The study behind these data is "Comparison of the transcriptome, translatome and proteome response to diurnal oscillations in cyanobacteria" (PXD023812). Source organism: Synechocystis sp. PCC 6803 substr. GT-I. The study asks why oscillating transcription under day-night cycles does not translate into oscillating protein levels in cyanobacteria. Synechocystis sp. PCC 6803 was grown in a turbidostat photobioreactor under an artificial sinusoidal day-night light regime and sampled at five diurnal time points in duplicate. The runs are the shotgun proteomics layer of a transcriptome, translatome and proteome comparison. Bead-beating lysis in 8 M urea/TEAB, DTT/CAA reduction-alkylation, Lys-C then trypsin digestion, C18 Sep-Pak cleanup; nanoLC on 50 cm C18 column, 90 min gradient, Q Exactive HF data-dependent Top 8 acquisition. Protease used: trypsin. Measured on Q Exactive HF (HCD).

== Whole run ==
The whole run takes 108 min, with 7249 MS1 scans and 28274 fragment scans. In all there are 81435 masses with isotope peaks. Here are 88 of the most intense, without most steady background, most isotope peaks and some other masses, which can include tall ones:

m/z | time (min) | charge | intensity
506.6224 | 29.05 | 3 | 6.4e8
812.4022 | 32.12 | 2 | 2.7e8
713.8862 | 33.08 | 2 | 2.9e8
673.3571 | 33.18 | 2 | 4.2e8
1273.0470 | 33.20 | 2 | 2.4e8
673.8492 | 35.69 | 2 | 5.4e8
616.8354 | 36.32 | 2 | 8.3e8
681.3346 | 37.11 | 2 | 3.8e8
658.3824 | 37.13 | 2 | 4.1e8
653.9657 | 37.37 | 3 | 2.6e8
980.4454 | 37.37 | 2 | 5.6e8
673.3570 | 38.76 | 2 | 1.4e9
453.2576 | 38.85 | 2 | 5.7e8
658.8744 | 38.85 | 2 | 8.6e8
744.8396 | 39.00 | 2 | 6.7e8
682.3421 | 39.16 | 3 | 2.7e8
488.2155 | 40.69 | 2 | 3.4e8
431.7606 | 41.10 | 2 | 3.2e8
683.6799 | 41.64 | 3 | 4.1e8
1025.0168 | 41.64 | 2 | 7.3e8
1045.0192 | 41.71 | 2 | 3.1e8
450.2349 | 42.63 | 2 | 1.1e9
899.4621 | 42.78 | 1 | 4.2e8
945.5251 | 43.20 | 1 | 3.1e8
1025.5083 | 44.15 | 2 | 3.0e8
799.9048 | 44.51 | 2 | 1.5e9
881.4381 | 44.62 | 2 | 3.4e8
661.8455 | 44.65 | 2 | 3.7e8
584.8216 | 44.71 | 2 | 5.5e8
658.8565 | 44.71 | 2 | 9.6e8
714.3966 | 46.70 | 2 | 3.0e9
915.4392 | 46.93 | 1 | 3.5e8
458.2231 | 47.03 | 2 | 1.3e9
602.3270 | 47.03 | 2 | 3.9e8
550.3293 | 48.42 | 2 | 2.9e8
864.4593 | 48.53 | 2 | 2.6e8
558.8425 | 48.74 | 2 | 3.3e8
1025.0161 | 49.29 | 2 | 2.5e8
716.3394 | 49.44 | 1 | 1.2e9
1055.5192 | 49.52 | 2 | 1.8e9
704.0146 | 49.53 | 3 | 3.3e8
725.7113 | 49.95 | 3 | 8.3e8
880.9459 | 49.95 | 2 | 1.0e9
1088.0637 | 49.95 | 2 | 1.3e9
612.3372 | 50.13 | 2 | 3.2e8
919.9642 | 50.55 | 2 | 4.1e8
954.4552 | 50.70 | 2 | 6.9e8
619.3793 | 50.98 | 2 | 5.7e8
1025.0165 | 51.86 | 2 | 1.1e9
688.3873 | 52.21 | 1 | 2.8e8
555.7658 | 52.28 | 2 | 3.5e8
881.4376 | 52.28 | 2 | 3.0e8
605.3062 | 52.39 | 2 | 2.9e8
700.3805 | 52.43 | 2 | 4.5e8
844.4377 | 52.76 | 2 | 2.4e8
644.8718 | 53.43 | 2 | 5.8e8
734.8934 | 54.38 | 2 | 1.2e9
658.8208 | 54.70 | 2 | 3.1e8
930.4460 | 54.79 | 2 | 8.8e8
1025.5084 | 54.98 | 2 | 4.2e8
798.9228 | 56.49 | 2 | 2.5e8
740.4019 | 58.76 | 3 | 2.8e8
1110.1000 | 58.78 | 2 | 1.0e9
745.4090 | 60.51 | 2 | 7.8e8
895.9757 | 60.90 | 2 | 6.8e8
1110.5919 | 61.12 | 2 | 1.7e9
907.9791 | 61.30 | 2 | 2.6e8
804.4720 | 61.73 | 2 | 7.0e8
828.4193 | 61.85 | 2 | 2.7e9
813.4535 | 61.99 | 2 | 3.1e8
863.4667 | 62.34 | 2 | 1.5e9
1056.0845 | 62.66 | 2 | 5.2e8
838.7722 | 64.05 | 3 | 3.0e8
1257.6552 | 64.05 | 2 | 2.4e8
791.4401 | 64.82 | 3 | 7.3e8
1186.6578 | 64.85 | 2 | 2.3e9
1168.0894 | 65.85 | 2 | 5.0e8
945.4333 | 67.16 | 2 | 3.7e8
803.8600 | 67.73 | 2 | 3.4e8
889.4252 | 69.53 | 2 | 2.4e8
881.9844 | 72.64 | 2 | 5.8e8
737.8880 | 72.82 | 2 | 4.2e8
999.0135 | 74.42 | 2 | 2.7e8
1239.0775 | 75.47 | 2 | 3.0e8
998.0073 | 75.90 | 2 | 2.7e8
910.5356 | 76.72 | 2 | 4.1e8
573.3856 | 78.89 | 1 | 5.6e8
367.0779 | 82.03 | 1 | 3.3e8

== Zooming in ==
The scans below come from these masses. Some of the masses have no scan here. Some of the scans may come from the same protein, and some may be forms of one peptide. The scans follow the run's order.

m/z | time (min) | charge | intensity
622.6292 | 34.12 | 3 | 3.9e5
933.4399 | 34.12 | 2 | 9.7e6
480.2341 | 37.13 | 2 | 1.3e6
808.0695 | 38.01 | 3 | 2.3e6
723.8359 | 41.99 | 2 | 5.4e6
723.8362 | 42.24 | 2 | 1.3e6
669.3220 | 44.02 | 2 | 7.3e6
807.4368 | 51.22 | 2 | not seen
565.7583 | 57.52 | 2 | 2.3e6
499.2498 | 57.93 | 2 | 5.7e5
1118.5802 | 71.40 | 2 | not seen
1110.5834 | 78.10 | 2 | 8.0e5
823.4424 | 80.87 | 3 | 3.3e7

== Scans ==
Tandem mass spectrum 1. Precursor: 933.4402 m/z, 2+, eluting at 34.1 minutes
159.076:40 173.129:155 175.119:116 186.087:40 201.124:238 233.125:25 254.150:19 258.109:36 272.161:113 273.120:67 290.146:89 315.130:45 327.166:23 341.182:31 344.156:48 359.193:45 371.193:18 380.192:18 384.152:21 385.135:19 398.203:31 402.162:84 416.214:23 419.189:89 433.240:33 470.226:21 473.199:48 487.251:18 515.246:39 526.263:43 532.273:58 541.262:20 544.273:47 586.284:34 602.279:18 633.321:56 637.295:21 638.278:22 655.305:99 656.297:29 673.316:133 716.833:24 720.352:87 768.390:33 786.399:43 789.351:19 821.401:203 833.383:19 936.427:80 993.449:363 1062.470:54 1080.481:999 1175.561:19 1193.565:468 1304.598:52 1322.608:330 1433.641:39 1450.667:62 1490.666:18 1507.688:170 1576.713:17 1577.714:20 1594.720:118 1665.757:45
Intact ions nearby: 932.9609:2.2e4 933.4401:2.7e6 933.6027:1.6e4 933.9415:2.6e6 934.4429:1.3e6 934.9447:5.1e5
Ions assigned: 175.119 = y1 +R; 290.146 = y2 +D; 419.189 = y3 +E; 532.273 = y4 +L; 633.321 = y5 +T; 720.352 = y6 +S; 821.401 = y7 +T; 936.427 = y8 +D; 993.449 = y9 +G; 1080.481 = y10 +S; 1193.565 = y11 +I; 1322.608 = y12 +E; 1450.667 = y13 +Q; 1507.688 = y14 +G; 1594.720 = y15 +S; 1665.757 = y16 +A; 833.383 = y16^2+; 201.124 = b2 +SL; 272.161 = b3 +A; 359.193 = b4 +S; 416.214 = b5 +G; 544.273 = b6 +Q; 673.316 = b7 +E; 786.399 = b8 +I; 273.120 = y2-17; 402.162 = y3-17; 515.246 = y4-17; 1062.470 = y10-18; 1175.561 = y11-18; 1304.598 = y12-18; 1433.641 = y13-17; 716.833 = y13-18^2+; 1490.666 = y14-17; 789.351 = y15-17^2+; 254.150 = b3-18; 341.182 = b4-18; 398.203 = b5-18; 526.263 = b6-18; 655.305 = b7-18; 768.390 = b8-18; 173.129 = a2; 159.076 = internal AS; 186.087 = internal GQ; 258.109 = internal QE; 315.130 = internal GQE; 344.156 = internal ASGQ; 371.193 = internal QEI
Match: SLASGQEISGDTSTLEDR
Est. probability: 99%
Competing matches: none close
Protein: Acetyl-coenzyme A synthetase (acsA, Q55404)

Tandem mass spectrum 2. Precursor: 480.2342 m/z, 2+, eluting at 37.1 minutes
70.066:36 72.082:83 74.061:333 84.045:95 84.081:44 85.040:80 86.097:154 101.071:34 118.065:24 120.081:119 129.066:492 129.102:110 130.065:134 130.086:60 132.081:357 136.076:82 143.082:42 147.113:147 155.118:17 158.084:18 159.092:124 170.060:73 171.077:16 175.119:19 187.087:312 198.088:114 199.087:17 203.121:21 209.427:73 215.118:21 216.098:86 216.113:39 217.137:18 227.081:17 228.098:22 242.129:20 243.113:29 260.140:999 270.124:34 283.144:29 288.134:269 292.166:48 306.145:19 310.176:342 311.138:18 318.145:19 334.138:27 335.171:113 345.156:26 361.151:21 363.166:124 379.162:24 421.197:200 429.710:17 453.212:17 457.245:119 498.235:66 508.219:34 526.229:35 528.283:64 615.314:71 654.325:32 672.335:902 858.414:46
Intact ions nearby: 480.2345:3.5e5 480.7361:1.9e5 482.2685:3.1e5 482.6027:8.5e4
Ions assigned: 147.113 = y1 +K; 310.176 = y2 +Y; 457.245 = y3 +F; 528.283 = y4 +A; 615.314 = y5 +S; 672.335 = y6 +G; 858.414 = y7 +W; 429.710 = y7^2+; 288.134 = b2 +TW; 345.156 = b3 +G; 129.102 = y1-18; 130.086 = y1-17; 292.166 = y2-18; 654.325 = y6-18; 421.197 = y7-17^2+; 270.124 = b2-18; 74.061 = a1; 260.140 = a2; 198.088 = internal GSA-18; 216.098 = internal GSA; 283.144 = internal FY-28; 306.145 = internal SAF; 311.138 = internal FY; 363.166 = internal GSAF; 84.081 = immonium K-17; 120.081 = immonium F; 136.076 = immonium Y; 159.092 = immonium W
Match: TWGSAFYK
Est. probability: 99%
Competing matches: none close
Protein: Slr0147 protein (slr0147, P74446)

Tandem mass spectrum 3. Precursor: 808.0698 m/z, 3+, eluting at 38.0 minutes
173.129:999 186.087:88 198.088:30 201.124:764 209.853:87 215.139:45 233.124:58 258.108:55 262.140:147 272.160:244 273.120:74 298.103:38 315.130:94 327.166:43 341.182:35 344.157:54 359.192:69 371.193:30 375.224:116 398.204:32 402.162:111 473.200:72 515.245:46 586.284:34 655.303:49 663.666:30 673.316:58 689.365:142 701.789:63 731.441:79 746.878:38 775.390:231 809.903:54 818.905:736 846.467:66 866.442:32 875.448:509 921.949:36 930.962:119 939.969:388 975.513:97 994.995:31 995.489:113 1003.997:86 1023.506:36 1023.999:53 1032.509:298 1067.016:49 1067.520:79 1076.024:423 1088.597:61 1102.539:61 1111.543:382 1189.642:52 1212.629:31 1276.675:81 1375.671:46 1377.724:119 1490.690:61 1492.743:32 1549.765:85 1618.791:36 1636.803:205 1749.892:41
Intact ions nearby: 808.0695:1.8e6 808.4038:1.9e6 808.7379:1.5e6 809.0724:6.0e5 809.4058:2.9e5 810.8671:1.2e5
Relative to scan 1, the neutral mass is about 556.32 Da heavier. Recurring here: that scan's b2, b3, b4 and b7. Moved by the same mass: that scan's y1 to 731.441 (y6 here), y2 to 846.467 (y7 here), y3 to 975.513 (y8 here), y4 to 1088.597 (y9 here), y5 to 1189.642 (y10 here).
Ions assigned: 262.140 = y2 +DK; 375.224 = y3 +L; 731.441 = y6 +RTV; 846.467 = y7 +D; 975.513 = y8 +E; 1088.597 = y9 +L; 1189.642 = y10 +T; 1276.675 = y11 +S; 1377.724 = y12 +T; 689.365 = y12^2+; 1492.743 = y13 +D; 746.878 = y13^2+; 1549.765 = y14 +G; 775.390 = y14^2+; 1636.803 = y15 +S; 818.905 = y15^2+; 1749.892 = y16 +I; 875.448 = y16^2+; 939.969 = y17^2+ +E; 1003.997 = y18^2+ +Q; 1032.509 = y19^2+ +G; 1076.024 = y20^2+ +S; 1111.543 = y21^2+ +A; 201.124 = b2 +SL; 272.160 = b3 +A; 359.192 = b4 +S; 673.316 = b7 +GQE; 1618.791 = y15-18; 809.903 = y15-18^2+; 866.442 = y16-18^2+; 930.962 = y17-18^2+; 994.995 = y18-18^2+; 995.489 = y18-17^2+; 1023.506 = y19-18^2+; 1023.999 = y19-17^2+; 1067.016 = y20-18^2+; 1067.520 = y20-17^2+; 1102.539 = y21-18^2+; 341.182 = b4-18; 398.204 = b5-18; 655.303 = b7-18; 173.129 = a2; 186.087 = internal GQ; 215.139 = internal TL; 258.108 = internal QE; 273.120 = internal SGQ; 315.130 = internal GQE; 344.157 = internal ASGQ; 371.193 = internal QEI; 402.162 = internal SGQE
Match: SLASGQEISGDTSTLEDRTVLDK
Est. probability: 99%
Competing matches: none close
Protein: Acetyl-coenzyme A synthetase (acsA, Q55404)

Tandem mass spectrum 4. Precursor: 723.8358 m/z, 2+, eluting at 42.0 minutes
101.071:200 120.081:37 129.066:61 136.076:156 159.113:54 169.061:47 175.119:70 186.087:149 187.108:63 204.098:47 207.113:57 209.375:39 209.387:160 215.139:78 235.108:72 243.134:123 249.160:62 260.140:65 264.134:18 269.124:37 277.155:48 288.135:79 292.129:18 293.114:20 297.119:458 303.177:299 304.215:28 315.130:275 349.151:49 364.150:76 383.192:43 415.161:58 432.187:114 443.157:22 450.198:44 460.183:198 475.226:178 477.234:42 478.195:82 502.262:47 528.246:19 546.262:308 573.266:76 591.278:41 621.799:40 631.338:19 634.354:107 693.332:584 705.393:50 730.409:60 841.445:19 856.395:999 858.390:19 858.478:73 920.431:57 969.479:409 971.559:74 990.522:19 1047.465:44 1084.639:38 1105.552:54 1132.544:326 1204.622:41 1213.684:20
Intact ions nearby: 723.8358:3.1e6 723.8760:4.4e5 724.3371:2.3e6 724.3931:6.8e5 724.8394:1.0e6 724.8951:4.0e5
Ions assigned: 175.119 = y1 +R; 303.177 = y3 +GA; 475.226 = y5 +GD; 546.262 = y6 +A; 693.332 = y7 +F; 856.395 = y8 +Y; 969.479 = y9 +L; 1132.544 = y10 +Y; 315.130 = b3 +EGQ; 478.195 = b4 +Y; 591.278 = b5 +L; 621.799 = y11-18^2+; 169.061 = b2-18; 297.119 = b3-18; 460.183 = b4-18; 573.266 = b5-18; 450.198 = a4; 129.066 = internal AG; 186.087 = internal GQ; 249.160 = internal YL-28; 264.134 = internal QY-28; 277.155 = internal YL; 292.129 = internal QY; 349.151 = internal GQY; 101.071 = immonium Q; 120.081 = immonium F; 136.076 = immonium Y
Match: EGQYLYFAGDGAR
Est. probability: 99%
Competing matches: none close
Protein: Acetyl-coenzyme A synthetase (acsA, Q55404)

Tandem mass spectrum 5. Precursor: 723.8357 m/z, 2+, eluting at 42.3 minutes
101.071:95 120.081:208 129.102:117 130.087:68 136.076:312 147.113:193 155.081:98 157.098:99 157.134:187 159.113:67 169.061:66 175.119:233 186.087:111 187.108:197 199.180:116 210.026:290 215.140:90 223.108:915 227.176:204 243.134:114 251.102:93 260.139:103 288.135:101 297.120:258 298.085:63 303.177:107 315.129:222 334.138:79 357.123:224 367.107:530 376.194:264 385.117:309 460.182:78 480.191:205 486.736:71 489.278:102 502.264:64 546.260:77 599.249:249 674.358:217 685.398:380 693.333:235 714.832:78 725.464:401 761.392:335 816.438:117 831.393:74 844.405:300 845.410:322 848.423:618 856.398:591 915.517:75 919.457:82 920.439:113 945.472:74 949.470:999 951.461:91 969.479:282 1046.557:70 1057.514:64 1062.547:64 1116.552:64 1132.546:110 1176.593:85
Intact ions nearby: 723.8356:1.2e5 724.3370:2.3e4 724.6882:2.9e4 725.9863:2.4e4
Same precursor as scan 4 and at about the same time. Recurring here: that scan's b3, y1, y3, y6, y7, y8, y9 and y10.
Ions assigned: 175.119 = y1 +R; 303.177 = y3 +GA; 546.260 = y6 +AGD; 693.333 = y7 +F; 856.398 = y8 +Y; 969.479 = y9 +L; 1132.546 = y10 +Y; 315.129 = b3 +EGQ; 951.461 = y9-18; 169.061 = b2-18; 297.120 = b3-18; 460.182 = b4-18; 714.832 = precursor-18^2+; 101.071 = immonium Q; 120.081 = immonium F; 136.076 = immonium Y
Match: EGQYLYFAGDGAR
Est. probability: 99%
Competing matches: none close
Protein: Acetyl-coenzyme A synthetase (acsA, Q55404)

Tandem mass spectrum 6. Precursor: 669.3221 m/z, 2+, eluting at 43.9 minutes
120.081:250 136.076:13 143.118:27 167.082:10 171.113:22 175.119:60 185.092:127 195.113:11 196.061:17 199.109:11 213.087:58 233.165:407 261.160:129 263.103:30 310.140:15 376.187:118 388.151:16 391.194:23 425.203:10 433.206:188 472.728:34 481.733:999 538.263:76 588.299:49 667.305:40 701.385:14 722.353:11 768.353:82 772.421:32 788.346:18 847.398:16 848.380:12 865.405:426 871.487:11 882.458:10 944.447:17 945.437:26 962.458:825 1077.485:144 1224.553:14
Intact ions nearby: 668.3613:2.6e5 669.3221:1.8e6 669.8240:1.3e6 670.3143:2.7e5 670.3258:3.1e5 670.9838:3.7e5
Ions assigned: 175.119 = y1 +R; 391.194 = y3 +SE; 538.263 = y4 +F; 667.305 = y5 +E; 768.353 = y6 +T; 865.405 = y7 +P; 433.206 = y7^2+; 962.458 = y8 +P; 481.733 = y8^2+; 1077.485 = y9 +D; 1224.553 = y10 +F; 261.160 = b2 +LF; 376.187 = b3 +D; 847.398 = y7-18; 848.380 = y7-17; 944.447 = y8-18; 945.437 = y8-17; 472.728 = y8-18^2+; 233.165 = a2; 171.113 = internal PT-28; 185.092 = internal DP-28; 195.113 = internal PP; 199.109 = internal PT; 213.087 = internal DP; 263.103 = internal FD; 310.140 = internal DPP; 425.203 = internal PPTE; 120.081 = immonium F
Match: LFDPPTEFSER
Est. probability: 99%
Competing matches: none close
Protein: Acetyl-coenzyme A synthetase (acsA, Q55404)

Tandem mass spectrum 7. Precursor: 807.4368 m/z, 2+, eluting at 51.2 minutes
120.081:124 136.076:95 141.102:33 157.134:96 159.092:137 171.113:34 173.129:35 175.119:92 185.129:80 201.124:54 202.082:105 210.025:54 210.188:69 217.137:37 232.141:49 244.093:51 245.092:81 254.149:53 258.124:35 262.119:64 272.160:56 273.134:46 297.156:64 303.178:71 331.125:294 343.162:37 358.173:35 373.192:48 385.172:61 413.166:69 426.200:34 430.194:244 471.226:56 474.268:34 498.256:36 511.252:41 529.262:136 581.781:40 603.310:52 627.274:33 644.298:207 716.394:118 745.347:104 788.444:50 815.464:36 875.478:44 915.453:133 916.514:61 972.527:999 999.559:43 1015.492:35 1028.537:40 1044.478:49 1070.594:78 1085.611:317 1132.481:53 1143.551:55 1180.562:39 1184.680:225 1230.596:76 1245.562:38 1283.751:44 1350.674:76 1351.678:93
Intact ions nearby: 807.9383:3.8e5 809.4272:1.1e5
Ions assigned: 175.119 = y1 +R; 303.178 = y2 +Q; 788.444 = y7; 875.478 = y8 +S; 972.527 = y9 +P; 1085.611 = y10 +L; 1184.680 = y11 +V; 1283.751 = y12 +V; 202.082 = b2 +SN; 331.125 = b3 +E; 430.194 = b4 +V; 529.262 = b5 +V; 413.166 = b4-17; 511.252 = b5-18; 244.093 = internal NE; 343.162 = internal NEV; 120.081 = immonium F
Match: SNEVVLPSPIFAGQR
Est. probability: 99%
Competing matches: none close
Protein: Slr0217 protein (slr0217, Q55686)

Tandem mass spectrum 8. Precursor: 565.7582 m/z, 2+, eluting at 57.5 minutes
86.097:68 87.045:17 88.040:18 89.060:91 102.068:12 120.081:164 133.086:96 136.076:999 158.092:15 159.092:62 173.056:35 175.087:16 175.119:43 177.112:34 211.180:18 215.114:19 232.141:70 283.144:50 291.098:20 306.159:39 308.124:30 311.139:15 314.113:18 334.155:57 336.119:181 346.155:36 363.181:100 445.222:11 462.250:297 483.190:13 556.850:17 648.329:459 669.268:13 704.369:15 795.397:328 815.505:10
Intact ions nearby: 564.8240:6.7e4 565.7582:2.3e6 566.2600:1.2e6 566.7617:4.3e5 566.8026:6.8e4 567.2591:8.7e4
Ions assigned: 175.119 = y1 +R; 232.141 = y2 +G; 363.181 = y3 +M; 462.250 = y4 +V; 648.329 = y5 +W; 795.397 = y6 +F; 173.056 = b2 +DG; 336.119 = b3 +Y; 483.190 = b4 +F; 669.268 = b5 +W; 158.092 = y1-17; 215.114 = y2-17; 346.155 = y3-17; 445.222 = y4-17; 88.040 = a1; 308.124 = a3; 283.144 = internal YF-28; 306.159 = internal FW-28; 311.139 = internal YF; 334.155 = internal FW; 120.081 = immonium F; 136.076 = immonium Y; 159.092 = immonium W
Match: DGYFWVMGR
Est. probability: 99%
Competing matches: none close
Protein: Acetyl-coenzyme A synthetase (acsA, Q55404)

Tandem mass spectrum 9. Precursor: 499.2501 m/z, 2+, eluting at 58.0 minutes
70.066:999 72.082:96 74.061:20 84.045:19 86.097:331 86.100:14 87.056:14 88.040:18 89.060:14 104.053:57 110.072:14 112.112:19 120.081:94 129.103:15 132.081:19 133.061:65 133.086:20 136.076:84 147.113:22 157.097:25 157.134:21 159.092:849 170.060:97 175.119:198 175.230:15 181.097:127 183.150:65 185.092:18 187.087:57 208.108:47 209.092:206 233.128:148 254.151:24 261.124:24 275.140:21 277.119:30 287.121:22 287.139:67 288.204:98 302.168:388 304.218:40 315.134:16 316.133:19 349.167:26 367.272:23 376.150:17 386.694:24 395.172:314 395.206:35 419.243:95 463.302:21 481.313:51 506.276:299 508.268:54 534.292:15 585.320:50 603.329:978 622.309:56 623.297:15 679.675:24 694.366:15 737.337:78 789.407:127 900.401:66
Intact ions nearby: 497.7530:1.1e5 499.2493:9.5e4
Ions assigned: 175.119 = y1 +R; 288.204 = y2 +I; 419.243 = y3 +M; 506.276 = y4 +S; 603.329 = y5 +P; 302.168 = y5^2+; 789.407 = y6 +W; 395.206 = y6^2+; 209.092 = b2 +[-17.0265]-QP; 395.172 = b3 +W; 585.320 = y5-18; 386.694 = y6-17^2+; 84.045 = a1; 181.097 = a2; 157.097 = internal PS-28; 185.092 = internal PS; 316.133 = internal PSM; 70.066 = immonium P; 86.097 = immonium L/I; 104.053 = immonium M; 159.092 = immonium W
Match: [-17.0265]-QPWPSMIR
Est. probability: 99%
Competing matches: none close
Protein: Acetyl-coenzyme A synthetase (acsA, Q55404)

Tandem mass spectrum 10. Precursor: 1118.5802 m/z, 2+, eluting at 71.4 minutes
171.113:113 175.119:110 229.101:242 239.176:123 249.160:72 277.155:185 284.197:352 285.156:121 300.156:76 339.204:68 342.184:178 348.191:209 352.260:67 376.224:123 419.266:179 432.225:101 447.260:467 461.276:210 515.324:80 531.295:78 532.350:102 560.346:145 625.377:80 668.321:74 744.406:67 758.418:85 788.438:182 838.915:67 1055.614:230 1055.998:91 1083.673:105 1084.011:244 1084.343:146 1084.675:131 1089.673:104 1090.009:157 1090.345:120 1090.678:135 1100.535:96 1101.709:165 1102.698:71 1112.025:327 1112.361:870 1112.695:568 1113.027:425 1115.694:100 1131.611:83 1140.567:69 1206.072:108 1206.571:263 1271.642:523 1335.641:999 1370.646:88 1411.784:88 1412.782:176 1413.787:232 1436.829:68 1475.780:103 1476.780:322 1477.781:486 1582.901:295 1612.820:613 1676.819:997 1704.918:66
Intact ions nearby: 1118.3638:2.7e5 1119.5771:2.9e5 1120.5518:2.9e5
Ions assigned: 175.119 = y1 +R; 1335.641 = y12; 668.321 = y12^2+; 1676.819 = y15 +PMI; 838.915 = y15^2+; 171.113 = b2 +VA; 284.197 = b3 +I; 447.260 = b4 +Y; 560.346 = b5 +L; 788.438 = b7 +PM; 1271.642 = y12-64; 1612.820 = y15-64; 419.266 = a4; 532.350 = a5; 342.184 = internal LPM; 348.191 = internal AIY; 461.276 = internal AIYL
Match: VAIYLPMIPEAAITM[+15.9949]LAC[+57.0215]SR
Est. probability: 90%
Competing matches: none close
Protein: Acetyl-coenzyme A synthetase (acsA, Q55404)

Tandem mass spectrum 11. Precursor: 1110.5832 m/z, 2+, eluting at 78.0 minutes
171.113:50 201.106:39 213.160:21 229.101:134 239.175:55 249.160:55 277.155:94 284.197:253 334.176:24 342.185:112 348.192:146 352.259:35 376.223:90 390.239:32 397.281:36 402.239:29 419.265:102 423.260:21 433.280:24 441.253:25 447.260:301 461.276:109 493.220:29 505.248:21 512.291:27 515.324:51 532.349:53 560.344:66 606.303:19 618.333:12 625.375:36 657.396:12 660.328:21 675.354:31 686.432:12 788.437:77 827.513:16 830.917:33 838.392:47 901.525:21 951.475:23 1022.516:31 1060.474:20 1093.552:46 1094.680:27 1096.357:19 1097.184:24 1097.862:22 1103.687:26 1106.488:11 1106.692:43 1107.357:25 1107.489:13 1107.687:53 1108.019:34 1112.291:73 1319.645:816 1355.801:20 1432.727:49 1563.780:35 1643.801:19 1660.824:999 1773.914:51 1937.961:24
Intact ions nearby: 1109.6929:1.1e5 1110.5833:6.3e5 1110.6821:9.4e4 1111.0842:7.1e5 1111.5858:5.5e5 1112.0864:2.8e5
Against scan 10, this peptide measures about 15.99 Da lighter. The peaks in common include scan 10's b2, b3, b4, b5 and b7. Moved by the same mass, divided by the ion's charge: scan 10's y12 to 1319.645, y12^2+ to 660.328, y15 to 1660.824, y15^2+ to 830.917.
Ions assigned: 493.220 = y4; 606.303 = y5 +L; 838.392 = y7 +TM; 951.475 = y8 +I; 1022.516 = y9 +A; 1093.552 = y10 +A; 1319.645 = y12 +PE; 660.328 = y12^2+; 1432.727 = y13 +I; 1563.780 = y14 +M; 1660.824 = y15 +P; 830.917 = y15^2+; 1773.914 = y16 +L; 171.113 = b2 +VA; 284.197 = b3 +I; 447.260 = b4 +Y; 560.344 = b5 +L; 657.396 = b6 +P; 788.437 = b7 +M; 901.525 = b8 +I; 1643.801 = y15-17; 419.265 = a4; 532.349 = a5; 201.106 = internal PM-28; 229.101 = internal PM; 249.160 = internal IY-28; 277.155 = internal IY; 342.185 = internal LPM; 348.192 = internal AIY; 390.239 = internal IYL; 461.276 = internal AIYL; 505.248 = internal YLPM
Match: VAIYLPMIPEAAITMLAC[+57.0215]SR
Est. probability: 99%
Competing matches: none close
Protein: Acetyl-coenzyme A synthetase (acsA, Q55404)

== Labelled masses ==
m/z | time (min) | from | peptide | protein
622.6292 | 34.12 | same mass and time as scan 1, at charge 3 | SLASGQEISGDTSTLEDR | acsA
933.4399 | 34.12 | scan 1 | SLASGQEISGDTSTLEDR | acsA
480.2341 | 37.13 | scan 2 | TWGSAFYK | Slr0147 protein (P74446)
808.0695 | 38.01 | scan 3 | SLASGQEISGDTSTLEDRTVLDK | acsA
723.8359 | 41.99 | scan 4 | EGQYLYFAGDGAR | acsA
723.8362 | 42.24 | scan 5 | EGQYLYFAGDGAR | acsA
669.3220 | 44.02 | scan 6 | LFDPPTEFSER | acsA
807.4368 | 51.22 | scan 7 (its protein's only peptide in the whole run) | SNEVVLPSPIFAGQR | Slr0217 protein (Q55686) (rests on one peptide)
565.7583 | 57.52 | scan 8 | DGYFWVMGR | acsA
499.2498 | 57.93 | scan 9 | [-17.0265]-QPWPSMIR | acsA
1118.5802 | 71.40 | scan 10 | VAIYLPMIPEAAITM[+15.9949]LAC[+57.0215]SR | acsA
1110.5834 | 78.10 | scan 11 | VAIYLPMIPEAAITMLAC[+57.0215]SR | acsA
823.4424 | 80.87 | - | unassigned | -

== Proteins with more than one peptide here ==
- Scans 1, 3, 4, 5, 6, 8, 9, 10 and 11: 7 peptides of Acetyl-coenzyme A synthetase (acsA, Q55404). These scans cover residues 14-24, 141-160, 473-480, 501-513, 517-525 and 627-649 of its 653 residues.